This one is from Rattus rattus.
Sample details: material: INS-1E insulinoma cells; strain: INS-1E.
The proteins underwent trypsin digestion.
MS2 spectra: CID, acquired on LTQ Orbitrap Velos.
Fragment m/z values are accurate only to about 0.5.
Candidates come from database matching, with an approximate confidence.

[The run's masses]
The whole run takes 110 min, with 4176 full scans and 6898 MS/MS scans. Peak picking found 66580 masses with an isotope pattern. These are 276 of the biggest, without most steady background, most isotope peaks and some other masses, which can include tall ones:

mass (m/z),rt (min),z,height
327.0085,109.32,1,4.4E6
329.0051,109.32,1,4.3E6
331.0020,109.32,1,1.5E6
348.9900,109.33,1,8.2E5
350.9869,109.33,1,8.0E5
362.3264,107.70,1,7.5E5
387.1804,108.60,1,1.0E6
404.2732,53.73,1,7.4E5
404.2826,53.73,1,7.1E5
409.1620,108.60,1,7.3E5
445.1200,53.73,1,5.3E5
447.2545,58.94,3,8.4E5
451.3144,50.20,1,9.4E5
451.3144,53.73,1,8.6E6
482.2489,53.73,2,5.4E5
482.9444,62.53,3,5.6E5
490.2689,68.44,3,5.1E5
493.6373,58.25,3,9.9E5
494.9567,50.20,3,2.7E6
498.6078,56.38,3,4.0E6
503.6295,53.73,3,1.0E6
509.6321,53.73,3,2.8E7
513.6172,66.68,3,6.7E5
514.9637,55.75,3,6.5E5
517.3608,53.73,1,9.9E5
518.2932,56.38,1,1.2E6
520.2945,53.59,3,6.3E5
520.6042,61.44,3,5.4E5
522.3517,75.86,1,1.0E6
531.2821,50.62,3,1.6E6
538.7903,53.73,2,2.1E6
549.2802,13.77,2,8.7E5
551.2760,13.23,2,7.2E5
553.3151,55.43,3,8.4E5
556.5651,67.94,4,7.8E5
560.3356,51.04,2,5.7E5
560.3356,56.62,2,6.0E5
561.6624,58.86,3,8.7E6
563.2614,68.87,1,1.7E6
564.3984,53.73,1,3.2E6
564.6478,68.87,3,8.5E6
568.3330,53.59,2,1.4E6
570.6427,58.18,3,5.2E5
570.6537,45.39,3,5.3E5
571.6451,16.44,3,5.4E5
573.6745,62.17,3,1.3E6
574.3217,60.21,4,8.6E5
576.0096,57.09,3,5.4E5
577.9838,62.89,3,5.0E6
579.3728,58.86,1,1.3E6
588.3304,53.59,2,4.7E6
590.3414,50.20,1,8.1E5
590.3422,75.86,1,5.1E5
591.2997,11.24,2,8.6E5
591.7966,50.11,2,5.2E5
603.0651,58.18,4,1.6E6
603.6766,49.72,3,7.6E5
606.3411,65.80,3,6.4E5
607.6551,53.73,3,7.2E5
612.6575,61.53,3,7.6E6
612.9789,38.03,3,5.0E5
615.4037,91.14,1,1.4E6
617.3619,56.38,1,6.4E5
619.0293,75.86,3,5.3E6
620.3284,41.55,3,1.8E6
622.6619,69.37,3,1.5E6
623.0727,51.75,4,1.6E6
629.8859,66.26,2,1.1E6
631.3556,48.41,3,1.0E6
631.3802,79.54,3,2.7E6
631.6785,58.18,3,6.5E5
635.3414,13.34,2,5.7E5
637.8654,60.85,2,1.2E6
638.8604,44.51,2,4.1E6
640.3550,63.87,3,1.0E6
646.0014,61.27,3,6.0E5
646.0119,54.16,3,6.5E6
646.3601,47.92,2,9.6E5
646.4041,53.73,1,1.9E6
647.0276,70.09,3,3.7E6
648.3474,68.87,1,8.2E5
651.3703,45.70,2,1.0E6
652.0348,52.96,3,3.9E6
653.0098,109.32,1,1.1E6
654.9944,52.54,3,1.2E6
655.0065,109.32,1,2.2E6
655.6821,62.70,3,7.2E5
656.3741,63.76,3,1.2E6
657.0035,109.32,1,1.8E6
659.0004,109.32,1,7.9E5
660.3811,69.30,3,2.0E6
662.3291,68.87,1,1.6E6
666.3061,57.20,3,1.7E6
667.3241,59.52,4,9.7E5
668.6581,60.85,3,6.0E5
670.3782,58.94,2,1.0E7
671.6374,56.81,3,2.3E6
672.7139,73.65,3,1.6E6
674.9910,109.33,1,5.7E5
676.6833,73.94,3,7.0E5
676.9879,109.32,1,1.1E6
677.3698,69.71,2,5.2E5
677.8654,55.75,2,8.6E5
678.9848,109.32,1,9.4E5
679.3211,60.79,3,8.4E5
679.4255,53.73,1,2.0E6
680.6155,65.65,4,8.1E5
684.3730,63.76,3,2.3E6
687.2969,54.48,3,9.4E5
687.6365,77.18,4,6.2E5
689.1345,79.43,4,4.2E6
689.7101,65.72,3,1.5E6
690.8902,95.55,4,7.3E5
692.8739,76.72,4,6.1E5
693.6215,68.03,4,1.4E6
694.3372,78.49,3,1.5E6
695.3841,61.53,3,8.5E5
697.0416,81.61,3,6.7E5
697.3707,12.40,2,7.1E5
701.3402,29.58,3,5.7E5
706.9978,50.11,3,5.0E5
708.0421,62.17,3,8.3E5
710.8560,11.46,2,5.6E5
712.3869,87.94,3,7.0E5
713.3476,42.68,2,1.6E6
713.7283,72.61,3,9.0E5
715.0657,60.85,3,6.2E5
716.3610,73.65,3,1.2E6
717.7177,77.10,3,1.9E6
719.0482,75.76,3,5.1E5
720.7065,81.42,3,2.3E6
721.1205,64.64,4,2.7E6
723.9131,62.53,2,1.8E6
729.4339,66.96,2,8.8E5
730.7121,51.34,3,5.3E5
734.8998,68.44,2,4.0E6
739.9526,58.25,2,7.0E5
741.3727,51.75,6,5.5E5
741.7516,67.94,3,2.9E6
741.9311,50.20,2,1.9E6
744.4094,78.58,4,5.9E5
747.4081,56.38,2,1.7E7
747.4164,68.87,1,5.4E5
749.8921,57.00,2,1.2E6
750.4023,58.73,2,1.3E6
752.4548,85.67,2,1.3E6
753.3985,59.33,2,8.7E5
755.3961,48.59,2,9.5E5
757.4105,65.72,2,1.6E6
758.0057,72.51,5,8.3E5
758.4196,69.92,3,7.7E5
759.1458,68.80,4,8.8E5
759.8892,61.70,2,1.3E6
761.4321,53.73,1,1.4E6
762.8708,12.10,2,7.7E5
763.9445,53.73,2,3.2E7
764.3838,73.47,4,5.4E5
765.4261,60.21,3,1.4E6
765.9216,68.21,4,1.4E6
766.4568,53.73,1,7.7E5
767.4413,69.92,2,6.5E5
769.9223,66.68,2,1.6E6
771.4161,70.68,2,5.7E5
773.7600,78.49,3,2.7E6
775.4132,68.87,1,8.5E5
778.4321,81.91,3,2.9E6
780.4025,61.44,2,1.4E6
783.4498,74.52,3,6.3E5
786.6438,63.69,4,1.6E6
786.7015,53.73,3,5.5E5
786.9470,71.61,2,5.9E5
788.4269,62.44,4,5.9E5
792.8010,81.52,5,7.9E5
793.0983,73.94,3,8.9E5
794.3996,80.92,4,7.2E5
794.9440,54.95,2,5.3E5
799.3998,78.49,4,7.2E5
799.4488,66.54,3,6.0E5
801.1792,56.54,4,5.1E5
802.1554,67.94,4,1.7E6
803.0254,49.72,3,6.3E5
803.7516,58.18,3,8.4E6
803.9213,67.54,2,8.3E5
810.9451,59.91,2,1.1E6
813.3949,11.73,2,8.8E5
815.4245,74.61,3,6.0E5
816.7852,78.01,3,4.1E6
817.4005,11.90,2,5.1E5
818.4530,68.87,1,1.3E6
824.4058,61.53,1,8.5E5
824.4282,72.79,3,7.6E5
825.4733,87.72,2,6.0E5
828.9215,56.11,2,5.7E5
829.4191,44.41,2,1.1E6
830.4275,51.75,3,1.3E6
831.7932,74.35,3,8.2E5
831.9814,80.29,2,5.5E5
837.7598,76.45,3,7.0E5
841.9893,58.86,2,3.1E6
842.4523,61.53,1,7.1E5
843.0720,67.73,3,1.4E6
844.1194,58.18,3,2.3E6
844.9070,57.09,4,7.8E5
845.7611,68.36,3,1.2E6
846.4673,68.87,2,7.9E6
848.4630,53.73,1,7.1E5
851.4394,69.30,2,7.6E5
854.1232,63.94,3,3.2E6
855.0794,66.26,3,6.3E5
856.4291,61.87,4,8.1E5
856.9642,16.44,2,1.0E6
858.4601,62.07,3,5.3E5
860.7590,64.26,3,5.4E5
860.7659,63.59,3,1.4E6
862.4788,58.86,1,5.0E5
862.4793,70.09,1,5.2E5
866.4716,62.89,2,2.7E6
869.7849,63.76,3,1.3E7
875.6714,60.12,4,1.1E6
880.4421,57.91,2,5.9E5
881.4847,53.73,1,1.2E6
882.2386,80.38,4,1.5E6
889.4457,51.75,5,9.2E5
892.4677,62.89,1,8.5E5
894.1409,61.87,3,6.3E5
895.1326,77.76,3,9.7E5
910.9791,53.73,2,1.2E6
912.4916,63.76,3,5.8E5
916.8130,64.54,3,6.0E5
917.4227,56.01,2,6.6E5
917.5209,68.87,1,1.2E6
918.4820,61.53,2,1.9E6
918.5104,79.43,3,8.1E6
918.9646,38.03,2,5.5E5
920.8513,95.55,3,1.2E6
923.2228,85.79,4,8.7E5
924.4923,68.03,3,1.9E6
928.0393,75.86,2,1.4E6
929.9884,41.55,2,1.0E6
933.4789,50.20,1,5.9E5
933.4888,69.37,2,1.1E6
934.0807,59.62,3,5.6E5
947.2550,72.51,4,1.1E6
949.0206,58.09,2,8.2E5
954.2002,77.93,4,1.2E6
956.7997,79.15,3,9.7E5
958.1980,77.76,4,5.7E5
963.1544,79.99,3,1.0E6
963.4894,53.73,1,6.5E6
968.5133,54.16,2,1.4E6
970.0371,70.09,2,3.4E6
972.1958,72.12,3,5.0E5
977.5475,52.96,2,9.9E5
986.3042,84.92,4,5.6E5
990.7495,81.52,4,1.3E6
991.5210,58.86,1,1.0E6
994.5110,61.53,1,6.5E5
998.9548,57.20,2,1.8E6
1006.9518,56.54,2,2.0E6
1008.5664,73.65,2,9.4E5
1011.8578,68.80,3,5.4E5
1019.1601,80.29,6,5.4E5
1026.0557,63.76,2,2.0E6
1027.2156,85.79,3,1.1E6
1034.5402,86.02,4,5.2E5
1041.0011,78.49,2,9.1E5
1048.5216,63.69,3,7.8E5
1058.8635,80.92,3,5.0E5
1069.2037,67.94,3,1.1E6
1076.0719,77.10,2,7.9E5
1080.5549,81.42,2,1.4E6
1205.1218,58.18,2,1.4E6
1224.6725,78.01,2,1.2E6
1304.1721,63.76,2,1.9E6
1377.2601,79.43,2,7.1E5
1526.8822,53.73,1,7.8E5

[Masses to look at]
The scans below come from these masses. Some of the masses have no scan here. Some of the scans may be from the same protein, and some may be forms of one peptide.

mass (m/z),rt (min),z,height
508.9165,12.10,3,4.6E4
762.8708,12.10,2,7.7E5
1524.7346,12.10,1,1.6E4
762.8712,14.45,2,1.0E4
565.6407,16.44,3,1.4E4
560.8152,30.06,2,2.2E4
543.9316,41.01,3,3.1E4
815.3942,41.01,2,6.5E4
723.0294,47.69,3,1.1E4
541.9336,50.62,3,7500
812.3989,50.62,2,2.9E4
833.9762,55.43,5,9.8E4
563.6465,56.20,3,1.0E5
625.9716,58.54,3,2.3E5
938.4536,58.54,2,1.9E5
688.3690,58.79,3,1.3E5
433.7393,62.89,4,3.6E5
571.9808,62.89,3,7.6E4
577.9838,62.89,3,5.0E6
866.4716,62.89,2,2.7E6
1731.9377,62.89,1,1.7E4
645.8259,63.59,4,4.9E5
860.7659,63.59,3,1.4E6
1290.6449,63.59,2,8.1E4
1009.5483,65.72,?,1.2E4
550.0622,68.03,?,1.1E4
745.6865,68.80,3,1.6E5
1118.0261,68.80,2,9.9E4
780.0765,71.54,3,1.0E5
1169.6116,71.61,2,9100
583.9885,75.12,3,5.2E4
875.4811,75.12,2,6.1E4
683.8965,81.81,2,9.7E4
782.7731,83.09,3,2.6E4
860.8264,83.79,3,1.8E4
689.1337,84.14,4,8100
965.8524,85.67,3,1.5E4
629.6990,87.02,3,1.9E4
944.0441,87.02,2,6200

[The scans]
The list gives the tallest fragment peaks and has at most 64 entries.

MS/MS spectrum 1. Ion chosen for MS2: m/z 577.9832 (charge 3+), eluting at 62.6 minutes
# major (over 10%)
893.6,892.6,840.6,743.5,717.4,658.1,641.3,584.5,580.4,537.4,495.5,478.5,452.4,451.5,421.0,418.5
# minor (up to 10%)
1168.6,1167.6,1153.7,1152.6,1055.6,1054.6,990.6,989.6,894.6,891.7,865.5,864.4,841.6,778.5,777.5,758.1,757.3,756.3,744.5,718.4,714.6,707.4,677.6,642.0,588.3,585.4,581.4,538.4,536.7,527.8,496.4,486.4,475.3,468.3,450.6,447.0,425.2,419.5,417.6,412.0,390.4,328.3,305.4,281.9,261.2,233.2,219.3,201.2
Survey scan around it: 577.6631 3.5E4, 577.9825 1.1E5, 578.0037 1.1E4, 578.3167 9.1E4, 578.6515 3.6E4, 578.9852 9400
Ranked matches:
- (+304.21)-LFPDDPYEK(+304.21) [99%]
Annotated peaks: y1+ (451.5), y4++ (421.0), b1+ (418.5), b5+ (892.6), b6++ (495.5), y7++ (584.5), a2+ (537.4), y8++ (658.1), b5+ isotope (893.6), b8++ (641.3), y5++ (478.5), y1+ isotope (452.4), y2+ (580.4), y3+ (743.5), y4+ (840.6), a1+ (390.4), b6+ (989.6), y4-H2O++ (412.0), b4+ (777.5), b1+ isotope (419.5), y7+ (1167.6), b7+ (1152.6), y2+ isotope (581.4), y7+ isotope (1168.6), b6-H2O++ (486.4), b6+ isotope (990.6), y3+ isotope (744.5), y4+ isotope (841.6), b7+ isotope (1153.7), b4+ isotope (778.5)

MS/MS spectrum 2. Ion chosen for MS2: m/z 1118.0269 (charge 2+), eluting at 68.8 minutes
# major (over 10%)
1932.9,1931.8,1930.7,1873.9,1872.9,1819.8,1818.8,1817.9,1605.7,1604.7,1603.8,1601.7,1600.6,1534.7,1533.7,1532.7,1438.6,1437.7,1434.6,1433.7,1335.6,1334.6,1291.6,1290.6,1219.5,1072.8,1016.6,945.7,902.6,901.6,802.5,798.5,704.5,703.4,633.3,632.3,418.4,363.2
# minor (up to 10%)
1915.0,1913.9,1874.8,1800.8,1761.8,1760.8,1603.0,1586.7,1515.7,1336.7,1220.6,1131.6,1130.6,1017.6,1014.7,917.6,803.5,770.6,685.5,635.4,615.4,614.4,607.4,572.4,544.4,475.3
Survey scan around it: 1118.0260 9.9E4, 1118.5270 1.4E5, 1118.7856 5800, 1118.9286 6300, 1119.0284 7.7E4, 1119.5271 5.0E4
Ranked matches:
- (+304.21)-LGC(+57.02)YFC(+57.02)NDVVAPGDSTR [99%]
Annotated peaks: y6+ (632.3), b8+ (1334.6), y9+ (901.6), b11+ (1603.8), y7+ (703.4), b10+ (1532.7), y16+ isotope (1818.8), b11+ isotope (1604.7), y16+ (1817.9), b10+ isotope (1533.7), b8+ isotope (1335.6), y3+ (363.2), b9+ (1433.7), b9+ isotope (1434.6), y9+ isotope (902.6), y8+ (802.5), y12+ (1290.6), b14+ (1872.9), y13+ (1437.7), y6+ isotope (633.3), b14+ isotope (1873.9), y13+ isotope (1438.6), y7+ isotope (704.5), b1+ (418.4), b5+ (945.7), b7+ (1219.5), y14+ (1600.6), y10+ (1016.6), b4+ (798.5), y14+ isotope (1601.7), y12+ isotope (1291.6), y15+ isotope (1761.8), y11+ (1130.6), y15+ (1760.8), a5+ (917.6), b3+ (635.4), b2+ (475.3), b10-NH3+ (1515.7), y8+ isotope (803.5), y16-NH3+ (1800.8), y10+ isotope (1017.6), y7-H2O+ (685.5), b7+ isotope (1220.6), a3+ (607.4), b11-NH3+ (1586.7), y6-H2O+ (614.4), y11+ isotope (1131.6)

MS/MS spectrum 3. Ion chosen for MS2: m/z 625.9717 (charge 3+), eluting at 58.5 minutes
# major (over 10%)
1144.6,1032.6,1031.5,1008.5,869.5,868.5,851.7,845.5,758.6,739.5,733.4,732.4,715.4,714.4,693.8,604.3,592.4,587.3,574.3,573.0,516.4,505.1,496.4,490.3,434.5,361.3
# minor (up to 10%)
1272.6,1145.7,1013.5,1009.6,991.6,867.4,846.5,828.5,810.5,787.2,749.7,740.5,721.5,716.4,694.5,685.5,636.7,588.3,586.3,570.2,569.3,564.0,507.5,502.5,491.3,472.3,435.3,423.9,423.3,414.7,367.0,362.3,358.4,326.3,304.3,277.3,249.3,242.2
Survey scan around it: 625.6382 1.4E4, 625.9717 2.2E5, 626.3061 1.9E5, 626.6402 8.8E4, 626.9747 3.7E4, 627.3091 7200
Ranked matches:
- (+304.21)-EASFEYLQNEGER [99%]
Annotated peaks: y6+ (732.4), b5+ (868.5), b6+ (1031.5), b6++ (516.4), b10++ (758.6), b7++ (573.0), y3+ (361.3), y5+ (604.3), y8++ (505.1), b6+ isotope (1032.6), y6+ isotope (733.4), y4+ (490.3), y7+ (845.5), y5-NH3+ (587.3), b5+ isotope (869.5), b4+ (739.5), b3+ (592.4), b7+ (1144.6), b3-H2O+ (574.3), b9++ (693.8), y6-H2O+ (714.4), y8+ (1008.5), b12++ (851.7), y7+ isotope (846.5), y7++ (423.3), y6++ (367.0), y9++ (569.3), b7+ isotope (1145.7), y5-H2O+ (586.3), y2+ (304.3), b4-H2O+ (721.5), y5-NH3+ isotope (588.3), b8+ (1272.6), y4-H2O+ (472.3), y4+ isotope (491.3), b6-H2O++ (507.5), b7-H2O++ (564.0), y3+ isotope (362.3), b6-H2O+ (1013.5), b4+ isotope (740.5), y8+ isotope (1009.6)

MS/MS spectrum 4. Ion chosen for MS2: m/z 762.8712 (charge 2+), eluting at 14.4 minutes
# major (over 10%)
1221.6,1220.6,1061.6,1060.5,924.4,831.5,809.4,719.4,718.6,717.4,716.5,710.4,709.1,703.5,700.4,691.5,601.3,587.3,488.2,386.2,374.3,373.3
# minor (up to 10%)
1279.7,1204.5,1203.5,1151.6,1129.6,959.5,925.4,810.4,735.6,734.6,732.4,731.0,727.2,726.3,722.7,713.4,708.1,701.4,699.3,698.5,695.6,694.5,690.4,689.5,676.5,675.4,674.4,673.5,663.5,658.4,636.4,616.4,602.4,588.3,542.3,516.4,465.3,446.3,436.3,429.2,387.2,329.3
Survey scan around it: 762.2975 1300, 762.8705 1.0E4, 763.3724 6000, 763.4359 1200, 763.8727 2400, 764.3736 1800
Ranked matches:
- (+304.21)-C(+57.02)TQDDINQAR [99%]
Annotated peaks: y5+ (601.3), y6+ (716.5), b5+ (924.4), y9+ (1060.5), b4+ (809.4), y3+ (374.3), y4+ (488.2), y9+ isotope (1061.6), y6+ isotope (717.4), y7+ (831.5), y6-NH3+ (699.3), b5+ isotope (925.4), y5+ isotope (602.4), b1+ (465.3), b3+ (694.5), b8+ (1279.7), y6-H2O+ (698.5), y8+ (959.5), b7+ (1151.6), b3-H2O+ (676.5), b4+ isotope (810.4)

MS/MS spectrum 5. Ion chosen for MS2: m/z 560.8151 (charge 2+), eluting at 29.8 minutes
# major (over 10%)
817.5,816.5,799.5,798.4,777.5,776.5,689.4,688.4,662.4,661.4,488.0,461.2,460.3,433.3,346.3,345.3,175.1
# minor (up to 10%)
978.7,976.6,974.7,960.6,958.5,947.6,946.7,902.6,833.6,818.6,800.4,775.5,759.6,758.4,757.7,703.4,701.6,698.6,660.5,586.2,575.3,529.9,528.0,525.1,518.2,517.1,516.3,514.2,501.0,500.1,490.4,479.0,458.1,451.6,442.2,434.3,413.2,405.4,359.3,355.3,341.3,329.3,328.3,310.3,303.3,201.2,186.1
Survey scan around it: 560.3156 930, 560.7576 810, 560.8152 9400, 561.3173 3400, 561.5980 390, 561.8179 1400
Ranked matches:
- (+304.21)-QLDDGLR [98%]
Annotated peaks: y3+ (345.3), b3+ (661.4), b4+ (776.5), y4+ (460.3), b1+ (433.3), b5-NH3+ (816.5), b4+ isotope (777.5), y4+ isotope (461.2), y6+ (688.4), b5-NH3+ isotope (817.5), b3+ isotope (662.4), y1+ (175.1), y5+ (575.3), b5+ (833.6), b6+ (946.7), b1+ isotope (434.3), b4-H2O+ (758.4), y4-H2O+ (442.2), a1+ (405.4), y3-NH3+ (328.3)

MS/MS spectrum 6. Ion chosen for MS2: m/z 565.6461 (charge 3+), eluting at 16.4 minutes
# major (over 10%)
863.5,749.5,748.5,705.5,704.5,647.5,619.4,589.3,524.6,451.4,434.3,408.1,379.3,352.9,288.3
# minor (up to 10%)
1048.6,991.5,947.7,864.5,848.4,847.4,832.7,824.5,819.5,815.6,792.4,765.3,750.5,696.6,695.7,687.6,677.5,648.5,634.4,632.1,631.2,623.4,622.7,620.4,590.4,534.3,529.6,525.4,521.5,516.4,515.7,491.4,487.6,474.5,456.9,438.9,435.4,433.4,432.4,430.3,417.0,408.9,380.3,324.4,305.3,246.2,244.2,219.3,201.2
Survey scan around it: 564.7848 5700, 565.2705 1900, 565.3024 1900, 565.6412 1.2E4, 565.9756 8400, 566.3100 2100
Ranked matches:
- (+304.21)-EGQEDQGLT(-18.01)K(+304.21) [90%]
Annotated peaks: y4+ (704.5), b1+ (434.3), b3+ (619.4), y3+ (647.5), b5+ (863.5), b4+ (748.5), y4+ isotope (705.5), y4++ (352.9), b4+ isotope (749.5), b7++ (524.6), y1+ (451.4), b2+ (491.4), b6+ (991.5), y5++ (417.0), b5+ isotope (864.5), b1+ isotope (435.4), y5-NH3+ (815.6), y6++ (474.5), y2+ (534.3), b3+ isotope (620.4), y3+ isotope (648.5), y6+ (947.7), y5+ (832.7), b7+ (1048.6)

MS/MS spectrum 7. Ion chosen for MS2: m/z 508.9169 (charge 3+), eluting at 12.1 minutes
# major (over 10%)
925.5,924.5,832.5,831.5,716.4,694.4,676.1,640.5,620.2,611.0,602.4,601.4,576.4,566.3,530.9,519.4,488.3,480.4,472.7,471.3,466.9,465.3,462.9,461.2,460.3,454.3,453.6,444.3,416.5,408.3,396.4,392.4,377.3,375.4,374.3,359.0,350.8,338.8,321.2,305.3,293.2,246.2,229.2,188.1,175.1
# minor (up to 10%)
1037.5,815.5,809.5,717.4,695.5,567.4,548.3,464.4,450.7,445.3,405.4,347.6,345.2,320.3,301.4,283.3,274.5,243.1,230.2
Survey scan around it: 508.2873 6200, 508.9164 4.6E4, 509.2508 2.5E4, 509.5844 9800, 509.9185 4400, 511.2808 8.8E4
The same neutral mass as scan 4, in a different charge state, but 2 min earlier. Recurring here: scan 4's b3+, b4+, b5+, y3+, y4+, y5+, y6+ and y7+.
Ranked matches:
- (+304.21)-C(+57.02)TQDDINQAR [99%]
Annotated peaks: b1+ (465.3), y7+ (831.5), b5+ (924.5), b8++ (640.5), b9++ (676.1), y4-NH3+ or y8-H2O++ (471.3), y5+ (601.4), y3+ (374.3), b6++ (519.4), y6+ (716.4), b5++ (462.9), y7+ isotope (832.5), y2+ (246.2), b3+ (694.4), y4+ (488.3), y9++ (530.9), b2+ (566.3), y5+ isotope (602.4), b5+ isotope (925.5), y7++ (416.5), y1+ (175.1), y2-NH3+ (229.2), b7++ (576.4), y6++ (359.0), y8++ (480.4), y6+ isotope (717.4), b4+ (809.5), y5++ (301.4), b2+ isotope (567.4), b6+ (1037.5), b3++ (347.6), b3+ isotope (695.5)

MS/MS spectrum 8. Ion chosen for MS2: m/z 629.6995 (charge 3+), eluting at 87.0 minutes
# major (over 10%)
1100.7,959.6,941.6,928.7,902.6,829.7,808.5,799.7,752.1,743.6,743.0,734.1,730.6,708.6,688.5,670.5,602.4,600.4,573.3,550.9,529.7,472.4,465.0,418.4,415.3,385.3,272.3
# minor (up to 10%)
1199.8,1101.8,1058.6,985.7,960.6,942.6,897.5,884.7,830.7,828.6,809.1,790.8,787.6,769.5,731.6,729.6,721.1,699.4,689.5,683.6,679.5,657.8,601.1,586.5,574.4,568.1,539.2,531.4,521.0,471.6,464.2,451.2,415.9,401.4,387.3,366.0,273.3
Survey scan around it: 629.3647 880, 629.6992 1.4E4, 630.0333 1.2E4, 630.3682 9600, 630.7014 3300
Ranked matches:
- (+304.21)-ILAQVVGDVDTSLPR [99%]
Annotated peaks: b13-H2O++ (799.7), b12-H2O++ (743.0), b5+ (829.7), y3+ (385.3), y2+ (272.3), y6+ (688.5), y9+ (959.6), b11++ (708.6), b4+ (730.6), b6++ (465.0), b8++ (550.9), b12++ (752.1), b13++ (808.5), b8+ (1100.7), y9-H2O+ (941.6), b9++ (600.4), y4+ (472.4), y5+ (573.3), b1+ (418.4), b6+ (928.7), y8+ (902.6), b3+ (602.4), y10++ (529.7), b10++ (657.8), y9+ isotope (960.6), y10+ (1058.6), b2+ (531.4), y7+ (787.6), b5+ isotope (830.7), y10-H2O++ (521.0), b11-H2O++ (699.4), b8+ isotope (1101.8), b4+ isotope (731.6), b9+ (1199.8), y6+ isotope (689.5), y7-H2O+ (769.5), b7+ (985.7), y5+ isotope (574.4)

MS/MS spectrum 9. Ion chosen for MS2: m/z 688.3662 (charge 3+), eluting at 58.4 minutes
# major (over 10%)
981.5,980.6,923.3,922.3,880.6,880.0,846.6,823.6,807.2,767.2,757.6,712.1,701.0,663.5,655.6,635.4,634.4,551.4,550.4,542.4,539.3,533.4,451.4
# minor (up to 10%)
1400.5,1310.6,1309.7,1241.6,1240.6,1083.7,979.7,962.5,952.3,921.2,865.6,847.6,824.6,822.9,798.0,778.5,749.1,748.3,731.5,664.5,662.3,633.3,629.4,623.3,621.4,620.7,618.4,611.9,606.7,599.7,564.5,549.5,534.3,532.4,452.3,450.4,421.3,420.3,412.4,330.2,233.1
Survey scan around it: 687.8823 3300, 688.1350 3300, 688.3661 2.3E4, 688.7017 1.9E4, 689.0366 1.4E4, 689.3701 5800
Ranked matches:
- (+304.21)-DITGSSDPYC(+57.02)IVK(+304.21) [99%]
Annotated peaks: y2+ (550.4), b11++ (757.6), y1+ (451.4), b7+ (980.6), b12++ (807.2), y6++ (542.4), b10++ (701.0), y3+ (663.5), b8++ (539.3), y4+ (823.6), y2+ isotope (551.4), b7+ isotope (981.5), b2+ (533.4), b3+ (634.4), b9+ (1240.6), y4++ (412.4), y1+ isotope (452.3), b7-H2O+ (962.5), b5+ (778.5), y4+ isotope (824.6), b1+ (420.3), y3+ isotope (664.5), b6+ (865.6), b9+ isotope (1241.6), b2+ isotope (534.3), b9-H2O++ (611.9), y6+ (1083.7), b12-H2O++ (798.0), y2-H2O+ (532.4)

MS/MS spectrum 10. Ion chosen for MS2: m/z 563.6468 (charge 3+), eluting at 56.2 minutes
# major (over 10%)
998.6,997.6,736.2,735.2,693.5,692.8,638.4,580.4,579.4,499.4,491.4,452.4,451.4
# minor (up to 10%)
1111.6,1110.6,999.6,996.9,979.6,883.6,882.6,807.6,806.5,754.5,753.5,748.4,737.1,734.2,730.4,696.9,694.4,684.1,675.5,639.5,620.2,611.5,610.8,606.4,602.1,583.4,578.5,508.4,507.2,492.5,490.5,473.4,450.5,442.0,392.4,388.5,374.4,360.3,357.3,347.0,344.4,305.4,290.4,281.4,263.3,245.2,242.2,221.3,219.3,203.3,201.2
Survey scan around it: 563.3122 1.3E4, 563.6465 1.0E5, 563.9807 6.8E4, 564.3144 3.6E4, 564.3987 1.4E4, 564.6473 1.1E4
Ranked matches:
- (+304.21)-SVFDEDLQK(+304.21) [99%]
Annotated peaks: y1+ (451.4), b6+ (997.6), y2+ (579.4), b6+ isotope (998.6), b2+ (491.4), b6++ (499.4), b3+ (638.4), y1+ isotope (452.4), y2+ isotope (580.4), b4+ (753.5), b5+ (882.6), b7+ (1110.6), y2++ (290.4), y3++ (347.0), b1+ (392.4), b2-H2O+ (473.4), b7+ isotope (1111.6), b5++ (442.0), y4+ (807.6), b4+ isotope (754.5), b3+ isotope (639.5), b2+ isotope (492.5), b5+ isotope (883.6), y3-NH3+ (675.5), b6-H2O+ (979.6)

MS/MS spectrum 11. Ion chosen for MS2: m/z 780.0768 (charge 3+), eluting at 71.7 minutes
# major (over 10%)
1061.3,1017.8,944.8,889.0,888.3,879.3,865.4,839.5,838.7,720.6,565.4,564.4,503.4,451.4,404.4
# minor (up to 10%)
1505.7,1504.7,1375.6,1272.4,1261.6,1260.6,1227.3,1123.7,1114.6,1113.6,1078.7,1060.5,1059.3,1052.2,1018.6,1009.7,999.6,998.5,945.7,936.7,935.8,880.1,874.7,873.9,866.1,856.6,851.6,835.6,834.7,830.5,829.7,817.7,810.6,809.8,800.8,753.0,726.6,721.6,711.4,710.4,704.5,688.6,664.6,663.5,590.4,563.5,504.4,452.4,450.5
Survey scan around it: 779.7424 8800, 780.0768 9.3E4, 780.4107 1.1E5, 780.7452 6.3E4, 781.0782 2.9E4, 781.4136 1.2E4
Ranked matches:
- (+304.21)-VVSNFM(+15.99)DFDENGVLK(+304.21) [99%]
Annotated peaks: b12++ (838.7), y2+ (564.4), b13++ (888.3), y1+ (451.4), y2+ isotope (565.4), b2+ (503.4), y4+ (720.6), b1+ (404.4), b14++ (944.8), b8+ (1260.6), y12-H2O++ (866.1), y3+ (663.5), b6+ (998.5), y5+ (834.7), b7+ (1113.6), b8+ isotope (1261.6), y1+ isotope (452.4), b5+ (851.6), b10++ (753.0), b6+ isotope (999.6), y4+ isotope (721.6), b9+ (1375.6), b4+ (704.5), y5-NH3+ (817.7), b3+ (590.4), b10+ isotope (1505.7), b7+ isotope (1114.6), y3+ isotope (664.6), b10+ (1504.7), y5+ isotope (835.6), b2+ isotope (504.4), y7+ (1078.7), b9++ (688.6)

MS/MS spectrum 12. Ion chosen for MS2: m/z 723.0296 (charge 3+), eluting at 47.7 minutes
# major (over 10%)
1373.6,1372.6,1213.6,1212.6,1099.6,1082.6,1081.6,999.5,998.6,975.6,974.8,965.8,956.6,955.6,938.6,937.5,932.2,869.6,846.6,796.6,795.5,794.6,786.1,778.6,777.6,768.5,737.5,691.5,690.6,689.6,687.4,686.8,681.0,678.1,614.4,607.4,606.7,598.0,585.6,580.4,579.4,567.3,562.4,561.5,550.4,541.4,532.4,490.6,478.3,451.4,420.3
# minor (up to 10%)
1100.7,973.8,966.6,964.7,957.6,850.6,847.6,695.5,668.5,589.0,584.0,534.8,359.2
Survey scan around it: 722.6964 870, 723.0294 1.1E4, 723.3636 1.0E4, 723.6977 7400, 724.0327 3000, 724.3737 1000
Ranked matches:
- (+304.21)-DFSNTETLC(+57.02)SEQK(+304.21) [99%]
Annotated peaks: b8-H2O++ (598.0), y1+ (451.4), y4+ (795.5), y5+ (955.6), b8+ (1212.6), y2+ (579.4), y2-NH3+ (562.4), b7-H2O++ (541.4), b6+ (998.6), b7-H2O+ (1081.6), b7++ (550.4), b7+ (1099.6), b8+ isotope (1213.6), b9++ (686.8), y5++ (478.3), y5+ isotope (956.6), b9+ (1372.6), b9-H2O++ (678.1), y4+ isotope (796.6), b2+ (567.3), y2-H2O+ (561.5), b11-H2O++ (786.1), b5+ (869.6), y7++ (585.6), b7-H2O+ isotope (1082.6), b6+ isotope (999.5), b9+ isotope (1373.6), b4+ (768.5), b1+ (420.3), y5-H2O+ (937.5), y2+ isotope (580.4), b7+ isotope (1100.7), y6++ (534.8)

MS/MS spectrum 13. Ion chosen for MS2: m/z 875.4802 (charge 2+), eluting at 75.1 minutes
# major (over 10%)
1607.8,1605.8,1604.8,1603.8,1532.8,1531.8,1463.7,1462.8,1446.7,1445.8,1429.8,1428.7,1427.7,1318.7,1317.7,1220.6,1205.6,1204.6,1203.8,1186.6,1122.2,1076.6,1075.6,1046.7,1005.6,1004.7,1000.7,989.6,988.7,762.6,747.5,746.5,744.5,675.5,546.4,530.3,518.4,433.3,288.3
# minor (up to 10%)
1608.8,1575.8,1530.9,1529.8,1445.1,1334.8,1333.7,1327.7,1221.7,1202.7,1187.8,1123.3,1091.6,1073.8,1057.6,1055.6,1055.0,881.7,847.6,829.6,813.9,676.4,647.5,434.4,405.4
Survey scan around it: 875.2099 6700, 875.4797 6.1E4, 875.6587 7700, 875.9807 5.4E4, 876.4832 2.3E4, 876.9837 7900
Ranked matches:
- (+304.21)-QIESLESELELR [99%]
Annotated peaks: b1+ (433.3), b10-NH3+ (1445.8), y11+ (1317.7), y9+ (1075.6), y6+ (746.5), y10+ (1204.6), b10-NH3+ isotope (1446.7), y11+ isotope (1318.7), b3+ (675.5), y10+ isotope (1205.6), b6+ (1004.7), y4+ (530.3), b10+ (1462.8), b2+ (546.4), y9+ isotope (1076.6), y2+ (288.3), b8+ (1220.6), b4-H2O+ (744.5), y10-H2O+ (1186.6), b10+ isotope (1463.7), b4+ (762.6), y8+ (988.7), b6+ isotope (1005.6), y6+ isotope (747.5), a2+ (518.4), y8+ isotope (989.6), b9+ (1333.7), a3+ (647.5), b8+ isotope (1221.7), b8-H2O+ (1202.7), a1+ (405.4), b11+ (1575.8), y10-H2O+ isotope (1187.8), b9+ isotope (1334.8), b1+ isotope (434.4), b3+ isotope (676.4), y9-H2O+ (1057.6), a5+ (847.6), b7+ (1091.6)

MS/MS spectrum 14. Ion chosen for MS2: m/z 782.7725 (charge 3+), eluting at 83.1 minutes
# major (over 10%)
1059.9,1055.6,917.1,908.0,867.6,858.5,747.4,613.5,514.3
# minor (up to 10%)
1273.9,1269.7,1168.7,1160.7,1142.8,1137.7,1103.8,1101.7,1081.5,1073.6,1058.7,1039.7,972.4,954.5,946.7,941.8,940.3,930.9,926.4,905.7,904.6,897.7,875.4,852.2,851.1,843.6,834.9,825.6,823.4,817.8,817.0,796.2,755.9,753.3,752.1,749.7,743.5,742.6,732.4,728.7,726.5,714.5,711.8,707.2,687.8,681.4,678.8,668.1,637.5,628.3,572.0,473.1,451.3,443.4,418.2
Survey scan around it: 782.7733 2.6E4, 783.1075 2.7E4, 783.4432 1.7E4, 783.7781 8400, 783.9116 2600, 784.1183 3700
Ranked matches:
- (+304.21)-LSEIQALTLTEETVPLER [99%]
Annotated peaks: b14-H2O++ (908.0), y4+ (514.3), b14++ (917.1), b5-NH3+ or b13-H2O++ (858.5), b4+ (747.4), b13++ (867.6), y9-H2O+ (1055.6), y5+ (613.5), b7+ (1059.9), b9-H2O++ (628.3), y7+ (843.6), y6+ (714.5), b8+ (1160.7), b9+ (1273.9), b6+ (946.7), y9+ (1073.6)

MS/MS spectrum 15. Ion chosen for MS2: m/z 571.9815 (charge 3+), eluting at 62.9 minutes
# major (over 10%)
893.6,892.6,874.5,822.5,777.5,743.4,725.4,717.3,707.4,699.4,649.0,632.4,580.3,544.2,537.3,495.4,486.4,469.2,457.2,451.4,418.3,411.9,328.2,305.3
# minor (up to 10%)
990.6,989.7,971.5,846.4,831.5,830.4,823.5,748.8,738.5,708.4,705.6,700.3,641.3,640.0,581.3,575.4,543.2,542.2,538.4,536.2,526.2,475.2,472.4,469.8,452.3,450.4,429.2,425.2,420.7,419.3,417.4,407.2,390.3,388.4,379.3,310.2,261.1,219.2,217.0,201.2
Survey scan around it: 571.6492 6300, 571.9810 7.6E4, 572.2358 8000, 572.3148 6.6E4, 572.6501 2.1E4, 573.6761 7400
Relative to scan 1, this peptide measures about 18.01 Da lighter. Shared peaks include that scan's b1+, b4+, b5+, b6+, b6++ and y1+. Moved by the same mass, divided by the ion's charge: scan 1's b8++ to 632.4, y3+ to 725.4, y4+ to 822.5, y4++ to 411.9, y5++ to 469.2.
Ranked matches:
- (+304.21)-LFPDDPYE(-18.01)K(+304.21) [75%]
Annotated peaks: y4++ (411.9), b1+ (418.3), y1+ (451.4), b5+ (892.6), b6-H2O++ (486.4), a2+ (537.3), y8++ (649.0), y3-H2O+ (707.4), b8++ (632.4), b6++ (495.4), y4+ (822.5), b5+ isotope (893.6), y5++ (469.2), y3+ (725.4), b4+ (777.5), b5-H2O+ (874.5), b1+ isotope (419.3), b6-H2O+ (971.5), y7++ (575.4), a1+ (390.3), y1+ isotope (452.3), y4+ isotope (823.5), b6+ (989.7)

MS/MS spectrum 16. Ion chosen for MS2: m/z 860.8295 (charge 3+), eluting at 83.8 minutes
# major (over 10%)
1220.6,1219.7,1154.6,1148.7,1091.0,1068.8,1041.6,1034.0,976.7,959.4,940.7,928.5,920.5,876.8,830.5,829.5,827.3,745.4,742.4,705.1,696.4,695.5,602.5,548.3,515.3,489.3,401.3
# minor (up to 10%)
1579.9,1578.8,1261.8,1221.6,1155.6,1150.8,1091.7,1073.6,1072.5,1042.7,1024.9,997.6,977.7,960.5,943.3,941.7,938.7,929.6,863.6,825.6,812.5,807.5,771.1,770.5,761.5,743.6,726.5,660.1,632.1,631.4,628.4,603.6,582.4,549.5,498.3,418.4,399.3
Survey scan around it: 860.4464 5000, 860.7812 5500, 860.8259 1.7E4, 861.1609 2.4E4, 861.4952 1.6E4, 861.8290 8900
Ranked matches:
- (+304.21)-IAIPGLAGAGN(+0.98)SVLLVSNLNPER [90%]
Annotated peaks: b19++ (1034.0), b3+ (602.5), b20++ (1091.0), y7+ (829.5), y4+ (515.3), y3+ (401.3), y8+ (928.5), b13-H2O++ (705.1), y10+ (1154.6), y6+ (742.4), b17++ (920.5), b7+ (940.7), b15++ (827.3), y9+ (1041.6), b16++ (876.8), b9+ (1068.8), b2+ (489.3), y7+ isotope (830.5), y10+ isotope (1155.6), b14++ (770.5), b3+ isotope (603.6), y4-NH3+ (498.3), b8+ (997.6), y5+ (628.4), y8+ isotope (929.6), b14-H2O++ (761.5), y6+ isotope (743.6), b1+ (418.4), y9+ isotope (1042.7)

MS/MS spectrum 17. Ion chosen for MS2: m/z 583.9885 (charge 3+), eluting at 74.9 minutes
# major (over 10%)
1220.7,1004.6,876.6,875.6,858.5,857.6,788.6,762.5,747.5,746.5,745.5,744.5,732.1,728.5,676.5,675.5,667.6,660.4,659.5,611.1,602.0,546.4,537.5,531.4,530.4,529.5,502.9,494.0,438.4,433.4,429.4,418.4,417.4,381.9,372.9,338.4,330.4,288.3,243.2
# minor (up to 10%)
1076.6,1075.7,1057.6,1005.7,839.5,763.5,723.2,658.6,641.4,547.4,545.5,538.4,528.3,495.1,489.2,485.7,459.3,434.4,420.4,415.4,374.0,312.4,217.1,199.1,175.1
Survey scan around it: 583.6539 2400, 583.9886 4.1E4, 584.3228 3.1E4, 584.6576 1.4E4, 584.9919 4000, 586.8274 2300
Same neutral mass as scan 13, at another charge and at about the same time. Shared peaks include scan 13's b3+, b4+, b6+, b8+, y2+, y4+, y6+ and y9+.
Ranked matches:
- (+304.21)-QIESLESELELR [99%]
Annotated peaks: y7+ (875.6), y6+ (746.5), y4+ (530.4), b10++ (732.1), y3+ (417.4), b6++ (502.9), b2+ or b7++ (546.4), b8-H2O++ (602.0), b9++ (667.6), b1+ (433.4), y5+ (659.5), b4-H2O+ (744.5), y2+ (288.3), b11++ (788.6), b3+ (675.5), b4+ (762.5), b8++ (611.1), y6+ isotope (747.5), b5-H2O+ (857.6), y7+ isotope (876.6), y7++ (438.4), b6+ (1004.6), y4+ isotope (531.4), b7-H2O++ (537.5), y3+ isotope (418.4), y5++ (330.4), y9-H2O++ or b2-NH3+ (529.5), b6-H2O++ (494.0), b8+ (1220.7), y5+ isotope (660.4), b5-H2O+ isotope (858.5), b3++ (338.4), y6-H2O+ (728.5), b4++ (381.9), b3+ isotope (676.5), b10-H2O++ (723.2), b4+ isotope (763.5), b6+ isotope (1005.7), y1+ (175.1), b1+ isotope (434.4), y9+ (1075.7), b2-H2O+ (528.3), y5-H2O+ (641.4), y9-H2O+ (1057.6), y9+ isotope (1076.6)

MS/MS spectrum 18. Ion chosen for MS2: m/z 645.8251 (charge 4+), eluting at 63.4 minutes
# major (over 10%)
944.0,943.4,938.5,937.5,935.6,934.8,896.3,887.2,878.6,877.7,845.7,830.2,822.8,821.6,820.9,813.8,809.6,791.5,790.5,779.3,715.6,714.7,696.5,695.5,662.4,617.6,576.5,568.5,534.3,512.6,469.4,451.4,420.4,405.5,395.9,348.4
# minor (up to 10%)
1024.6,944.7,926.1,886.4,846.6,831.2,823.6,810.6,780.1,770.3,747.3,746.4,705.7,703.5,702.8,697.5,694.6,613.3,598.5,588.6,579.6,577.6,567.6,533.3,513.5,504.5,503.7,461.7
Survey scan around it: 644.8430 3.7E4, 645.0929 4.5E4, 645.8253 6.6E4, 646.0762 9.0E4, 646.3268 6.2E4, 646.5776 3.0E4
Ranked matches:
- (+304.21)-DGGQQFSEEFQTLNPM(+15.99)K(+304.21) [99%]
Annotated peaks: y3++ (348.4), y3+ (695.5), b6++ (469.4), b13-H2O++ (877.7), b5+ (790.5), y11++ (822.8), b12++ (830.2), y4++ (405.5), y4+ (809.6), y1+ (451.4), b6+ (937.5), b4+ (662.4), y10++ or b11++ (779.3), y3+ isotope (696.5), y7++ (576.5), b8-H2O++ (568.5), y9++ (714.7), y12++ (896.3), b3+ (534.3), b1+ (420.4), b6+ isotope (938.5), b7+ (1024.6), y2+ (598.5), y4+ isotope (810.6)

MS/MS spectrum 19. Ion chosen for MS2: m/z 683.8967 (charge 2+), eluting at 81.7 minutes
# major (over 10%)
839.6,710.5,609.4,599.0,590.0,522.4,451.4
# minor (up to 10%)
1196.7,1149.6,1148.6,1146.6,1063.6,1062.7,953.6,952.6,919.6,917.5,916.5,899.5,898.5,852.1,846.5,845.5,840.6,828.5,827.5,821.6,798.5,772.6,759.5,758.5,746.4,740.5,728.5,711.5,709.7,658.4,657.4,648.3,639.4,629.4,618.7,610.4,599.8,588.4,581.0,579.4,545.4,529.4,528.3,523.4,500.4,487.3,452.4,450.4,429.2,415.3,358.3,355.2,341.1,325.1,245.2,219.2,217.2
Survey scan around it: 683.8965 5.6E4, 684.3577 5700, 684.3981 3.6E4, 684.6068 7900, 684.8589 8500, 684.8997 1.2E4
Ranked matches:
- (+304.21)-HNTTSAK(+304.21) [95%]
Annotated peaks: y1+ (451.4), y4+ (710.5), y2+ (522.4), y3+ (609.4), b3+ (657.4), b5+ (845.5), b6+ (916.5), a2+ (528.3), b4+ (758.5), b5-H2O+ (827.5), y4+ isotope (711.5), b5+ isotope (846.5), b6+ isotope (917.5), y2+ isotope (523.4), b6-H2O+ (898.5), y3+ isotope (610.4), b4+ isotope (759.5), y1+ isotope (452.4), b3+ isotope (658.4)

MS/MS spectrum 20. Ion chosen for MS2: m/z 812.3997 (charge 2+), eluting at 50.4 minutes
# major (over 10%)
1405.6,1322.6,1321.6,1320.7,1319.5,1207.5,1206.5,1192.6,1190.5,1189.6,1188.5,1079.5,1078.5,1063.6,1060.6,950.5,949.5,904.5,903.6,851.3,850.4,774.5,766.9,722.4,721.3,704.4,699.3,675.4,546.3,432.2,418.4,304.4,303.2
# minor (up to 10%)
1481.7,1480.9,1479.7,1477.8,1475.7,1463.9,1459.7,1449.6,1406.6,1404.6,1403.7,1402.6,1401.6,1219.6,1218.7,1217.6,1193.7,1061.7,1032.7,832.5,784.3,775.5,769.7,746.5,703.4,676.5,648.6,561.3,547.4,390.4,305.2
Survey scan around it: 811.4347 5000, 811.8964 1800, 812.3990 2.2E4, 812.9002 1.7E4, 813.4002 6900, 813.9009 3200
Ranked matches:
- (+304.21)-LQEVEC(+57.02)EEQR [99%]
Annotated peaks: y9+ (1206.5), b1+ (418.4), y7+ (949.5), y8+ (1078.5), y5+ (721.3), y6+ (850.4), b3+ (675.4), b5+ (903.6), y9+ isotope (1207.5), b2+ (546.3), b4+ (774.5), y2+ (303.2), b7+ (1192.6), y9-H2O+ (1188.5), y7+ isotope (950.5), y5+ isotope (722.4), y6+ isotope (851.3), y3+ (432.2), y5-NH3+ (704.4), y8+ isotope (1079.5), b6+ (1063.6), b5+ isotope (904.5), b9+ (1449.6), a1+ (390.4), b7+ isotope (1193.7), b3+ isotope (676.5), a4+ (746.5), y4+ (561.3), b4+ isotope (775.5), y5-H2O+ (703.4), b2+ isotope (547.4)

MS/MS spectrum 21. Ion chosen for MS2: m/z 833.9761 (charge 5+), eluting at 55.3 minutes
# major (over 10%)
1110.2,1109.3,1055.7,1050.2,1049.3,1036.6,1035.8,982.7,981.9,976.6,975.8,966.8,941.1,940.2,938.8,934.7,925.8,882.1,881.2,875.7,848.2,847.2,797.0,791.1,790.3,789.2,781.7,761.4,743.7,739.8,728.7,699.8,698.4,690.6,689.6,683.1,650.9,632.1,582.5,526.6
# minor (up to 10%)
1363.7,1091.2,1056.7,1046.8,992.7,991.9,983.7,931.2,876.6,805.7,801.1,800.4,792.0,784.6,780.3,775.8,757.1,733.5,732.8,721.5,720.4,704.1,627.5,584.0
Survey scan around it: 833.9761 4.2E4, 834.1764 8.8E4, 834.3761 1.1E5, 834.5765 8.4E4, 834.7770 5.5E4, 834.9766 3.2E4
Ranked matches:
- (+304.21)-IEHTYTGGVDSDLGEAM(+31.99)SDC(+57.02)DPDGPLM(+15.99)C(+57.02)HTTK(+304.21) [20%]
- (+304.21)-IEHTYTGGVDSDLGEAM(+31.99)SDC(+57.02)DPDGPLMC(+57.02)H(+15.99)TTK(+304.21) [10%]
Annotated peaks under the best match: b15++ (940.2), y11++ (789.2), b13++ (847.2), b16++ (975.8), y9++ (683.1), b14++ (875.7), b9++ (632.1), b10++ (689.6), b8++ (582.5), y16++ (1109.3), y16+++ (739.8), b11++ (732.8)

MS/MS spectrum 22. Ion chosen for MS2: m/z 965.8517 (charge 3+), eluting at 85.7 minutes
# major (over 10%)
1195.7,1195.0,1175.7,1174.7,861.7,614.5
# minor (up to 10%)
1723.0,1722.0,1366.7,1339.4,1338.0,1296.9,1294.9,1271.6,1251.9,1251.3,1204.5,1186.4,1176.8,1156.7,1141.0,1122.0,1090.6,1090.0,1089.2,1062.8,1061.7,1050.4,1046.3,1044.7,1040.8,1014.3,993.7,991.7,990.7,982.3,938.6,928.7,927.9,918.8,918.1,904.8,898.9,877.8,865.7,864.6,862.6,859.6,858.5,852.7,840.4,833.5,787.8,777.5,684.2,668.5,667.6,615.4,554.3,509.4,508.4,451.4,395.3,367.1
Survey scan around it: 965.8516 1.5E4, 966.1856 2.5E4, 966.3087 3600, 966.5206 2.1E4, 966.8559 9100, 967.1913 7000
Ranked matches:
- (+42.01)-AAPLLPLSQQIPSGNPLYESYYK(+304.21) [99%]
Annotated peaks: y18++ (1195.0), y12++ (861.7), b11+ (1174.7), b11+ isotope (1175.7), y2+ (614.5), y13++ (918.1), b5+ (508.4), b4+ (395.3), b10+ (1061.7), y4+ (864.6), y1+ (451.4), y15++ (1046.3), y14++ (982.3), y19++ (1251.3), y5+ (993.7), b10+ isotope (1062.8), y3+ (777.5), b5+ isotope (509.4), y4+ isotope (865.7), y12+ (1722.0), y2+ isotope (615.4), y8+ (1366.7)

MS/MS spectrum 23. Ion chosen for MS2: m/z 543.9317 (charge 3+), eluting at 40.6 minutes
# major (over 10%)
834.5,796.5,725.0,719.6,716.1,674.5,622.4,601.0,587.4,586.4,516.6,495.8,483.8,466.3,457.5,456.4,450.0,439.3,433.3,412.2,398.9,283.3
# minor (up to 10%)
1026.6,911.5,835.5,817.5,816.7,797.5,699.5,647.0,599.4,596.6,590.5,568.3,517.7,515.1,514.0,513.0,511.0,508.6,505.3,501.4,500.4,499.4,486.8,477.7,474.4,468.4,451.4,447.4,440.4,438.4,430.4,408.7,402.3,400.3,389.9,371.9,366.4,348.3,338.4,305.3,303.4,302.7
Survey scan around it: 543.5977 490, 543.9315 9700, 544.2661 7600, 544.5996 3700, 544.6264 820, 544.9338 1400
Ranked matches:
- (+304.21)-QNGDDPLM(+15.99)TYR [99%]
Annotated peaks: y6++ (398.9), y4+ (586.4), b5+ (834.5), y6+ (796.5), b1+ (433.3), y3+ (439.3), y7++ (456.4), b6++ (466.3), b10-H2O++ or b4+ (719.6), b8++ (596.6), y6-H2O++ (389.9), y10++ (599.4), y7+ (911.5), y2+ (338.4), y6+ isotope (797.5), y5+ (699.5), b9++ (647.0), b5+ isotope (835.5), y3+ isotope (440.4)

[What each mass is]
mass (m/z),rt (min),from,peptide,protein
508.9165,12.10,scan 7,(+304.21)-C(+57.02)TQDDINQAR,Eps15l1
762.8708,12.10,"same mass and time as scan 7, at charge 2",(+304.21)-C(+57.02)TQDDINQAR,Eps15l1
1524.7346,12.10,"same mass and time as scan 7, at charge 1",(+304.21)-C(+57.02)TQDDINQAR,Eps15l1
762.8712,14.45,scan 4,(+304.21)-C(+57.02)TQDDINQAR,Eps15l1
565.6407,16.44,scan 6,(+304.21)-EGQEDQGLT(-18.01)K(+304.21),Ptbp1 (or a close relative)
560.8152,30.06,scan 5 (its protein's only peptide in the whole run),(+304.21)-QLDDGLR,Camkmt (rests on one peptide)
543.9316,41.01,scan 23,(+304.21)-QNGDDPLM(+15.99)TYR,Lmna
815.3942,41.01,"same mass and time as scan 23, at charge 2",(+304.21)-QNGDDPLM(+15.99)TYR,Lmna
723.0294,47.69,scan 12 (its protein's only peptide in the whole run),(+304.21)-DFSNTETLC(+57.02)SEQK(+304.21),Usp46 (rests on one peptide)
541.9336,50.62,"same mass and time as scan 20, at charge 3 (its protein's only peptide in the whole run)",(+304.21)-LQEVEC(+57.02)EEQR,Snx1 (rests on one peptide)
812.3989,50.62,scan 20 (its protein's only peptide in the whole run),(+304.21)-LQEVEC(+57.02)EEQR,Snx1 (rests on one peptide)
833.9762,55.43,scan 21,(+304.21)-IEHTYTGGVDSDLGEAM(+31.99)SDC(+57.02)DPDGPLM(+15.99)C(+57.02)HTTK(+304.21) (only a guess),"Eftud2, if the peptide is right"
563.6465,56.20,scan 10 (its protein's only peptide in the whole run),(+304.21)-SVFDEDLQK(+304.21),Ppp1r21 (rests on one peptide)
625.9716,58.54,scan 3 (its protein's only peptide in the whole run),(+304.21)-EASFEYLQNEGER,Acaca (rests on one peptide)
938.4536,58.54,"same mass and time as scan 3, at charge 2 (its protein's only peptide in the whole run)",(+304.21)-EASFEYLQNEGER,Acaca (rests on one peptide)
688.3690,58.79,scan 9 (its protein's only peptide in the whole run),(+304.21)-DITGSSDPYC(+57.02)IVK(+304.21),Rasa4 (rests on one peptide)
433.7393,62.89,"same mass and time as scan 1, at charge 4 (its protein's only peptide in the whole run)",(+304.21)-LFPDDPYEK(+304.21),Gsto1 (rests on one peptide)
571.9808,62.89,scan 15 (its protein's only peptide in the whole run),(+304.21)-LFPDDPYE(-18.01)K(+304.21) (uncertain),"Gsto1, if the peptide is right (rests on one peptide)"
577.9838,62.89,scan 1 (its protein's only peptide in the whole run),(+304.21)-LFPDDPYEK(+304.21),Gsto1 (rests on one peptide)
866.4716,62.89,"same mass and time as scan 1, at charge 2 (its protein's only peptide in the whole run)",(+304.21)-LFPDDPYEK(+304.21),Gsto1 (rests on one peptide)
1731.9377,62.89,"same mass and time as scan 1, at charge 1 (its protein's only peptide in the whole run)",(+304.21)-LFPDDPYEK(+304.21),Gsto1 (rests on one peptide)
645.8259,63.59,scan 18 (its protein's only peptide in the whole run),(+304.21)-DGGQQFSEEFQTLNPM(+15.99)K(+304.21),Gstz1 (rests on one peptide)
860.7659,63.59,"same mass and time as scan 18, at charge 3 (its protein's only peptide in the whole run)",(+304.21)-DGGQQFSEEFQTLNPM(+15.99)K(+304.21),Gstz1 (rests on one peptide)
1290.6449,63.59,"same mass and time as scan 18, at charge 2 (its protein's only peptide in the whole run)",(+304.21)-DGGQQFSEEFQTLNPM(+15.99)K(+304.21),Gstz1 (rests on one peptide)
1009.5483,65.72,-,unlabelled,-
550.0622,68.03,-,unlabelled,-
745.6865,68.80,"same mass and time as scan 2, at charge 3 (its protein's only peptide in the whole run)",(+304.21)-LGC(+57.02)YFC(+57.02)NDVVAPGDSTR,Atg7 (rests on one peptide)
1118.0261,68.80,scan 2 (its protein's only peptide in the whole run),(+304.21)-LGC(+57.02)YFC(+57.02)NDVVAPGDSTR,Atg7 (rests on one peptide)
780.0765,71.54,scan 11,(+304.21)-VVSNFM(+15.99)DFDENGVLK(+304.21),Nt5c3a
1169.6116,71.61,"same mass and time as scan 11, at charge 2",(+304.21)-VVSNFM(+15.99)DFDENGVLK(+304.21),Nt5c3a
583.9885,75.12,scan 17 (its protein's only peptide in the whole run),(+304.21)-QIESLESELELR,Kif4a (rests on one peptide)
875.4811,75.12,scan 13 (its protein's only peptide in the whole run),(+304.21)-QIESLESELELR,Kif4a (rests on one peptide)
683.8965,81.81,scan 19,(+304.21)-HNTTSAK(+304.21),Rif1
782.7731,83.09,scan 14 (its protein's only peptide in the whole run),(+304.21)-LSEIQALTLTEETVPLER,Ndufaf7 (rests on one peptide)
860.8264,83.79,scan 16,(+304.21)-IAIPGLAGAGN(+0.98)SVLLVSNLNPER,Ptbp1
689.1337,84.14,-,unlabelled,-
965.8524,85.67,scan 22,(+42.01)-AAPLLPLSQQIPSGNPLYESYYK(+304.21),Eps15l1
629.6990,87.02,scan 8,(+304.21)-ILAQVVGDVDTSLPR,Eftud2
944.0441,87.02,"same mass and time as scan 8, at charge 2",(+304.21)-ILAQVVGDVDTSLPR,Eftud2

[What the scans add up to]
- Scans 4, 7 and 22: 2 peptides of Epidermal growth factor receptor substrate 15-like 1 (Eps15l1, A0A8I6A726, Rattus norvegicus). These scans cover residues 2-24 and 535-544 of its 925 residues.
- Scans 6 and 16: 2 peptides of Polypyrimidine tract-binding protein 1 (Ptbp1, Q00438, Rattus norvegicus). These scans cover residues 351-373 and 444-453 of its 556 residues. 1 of the peptides could also come from a close relative.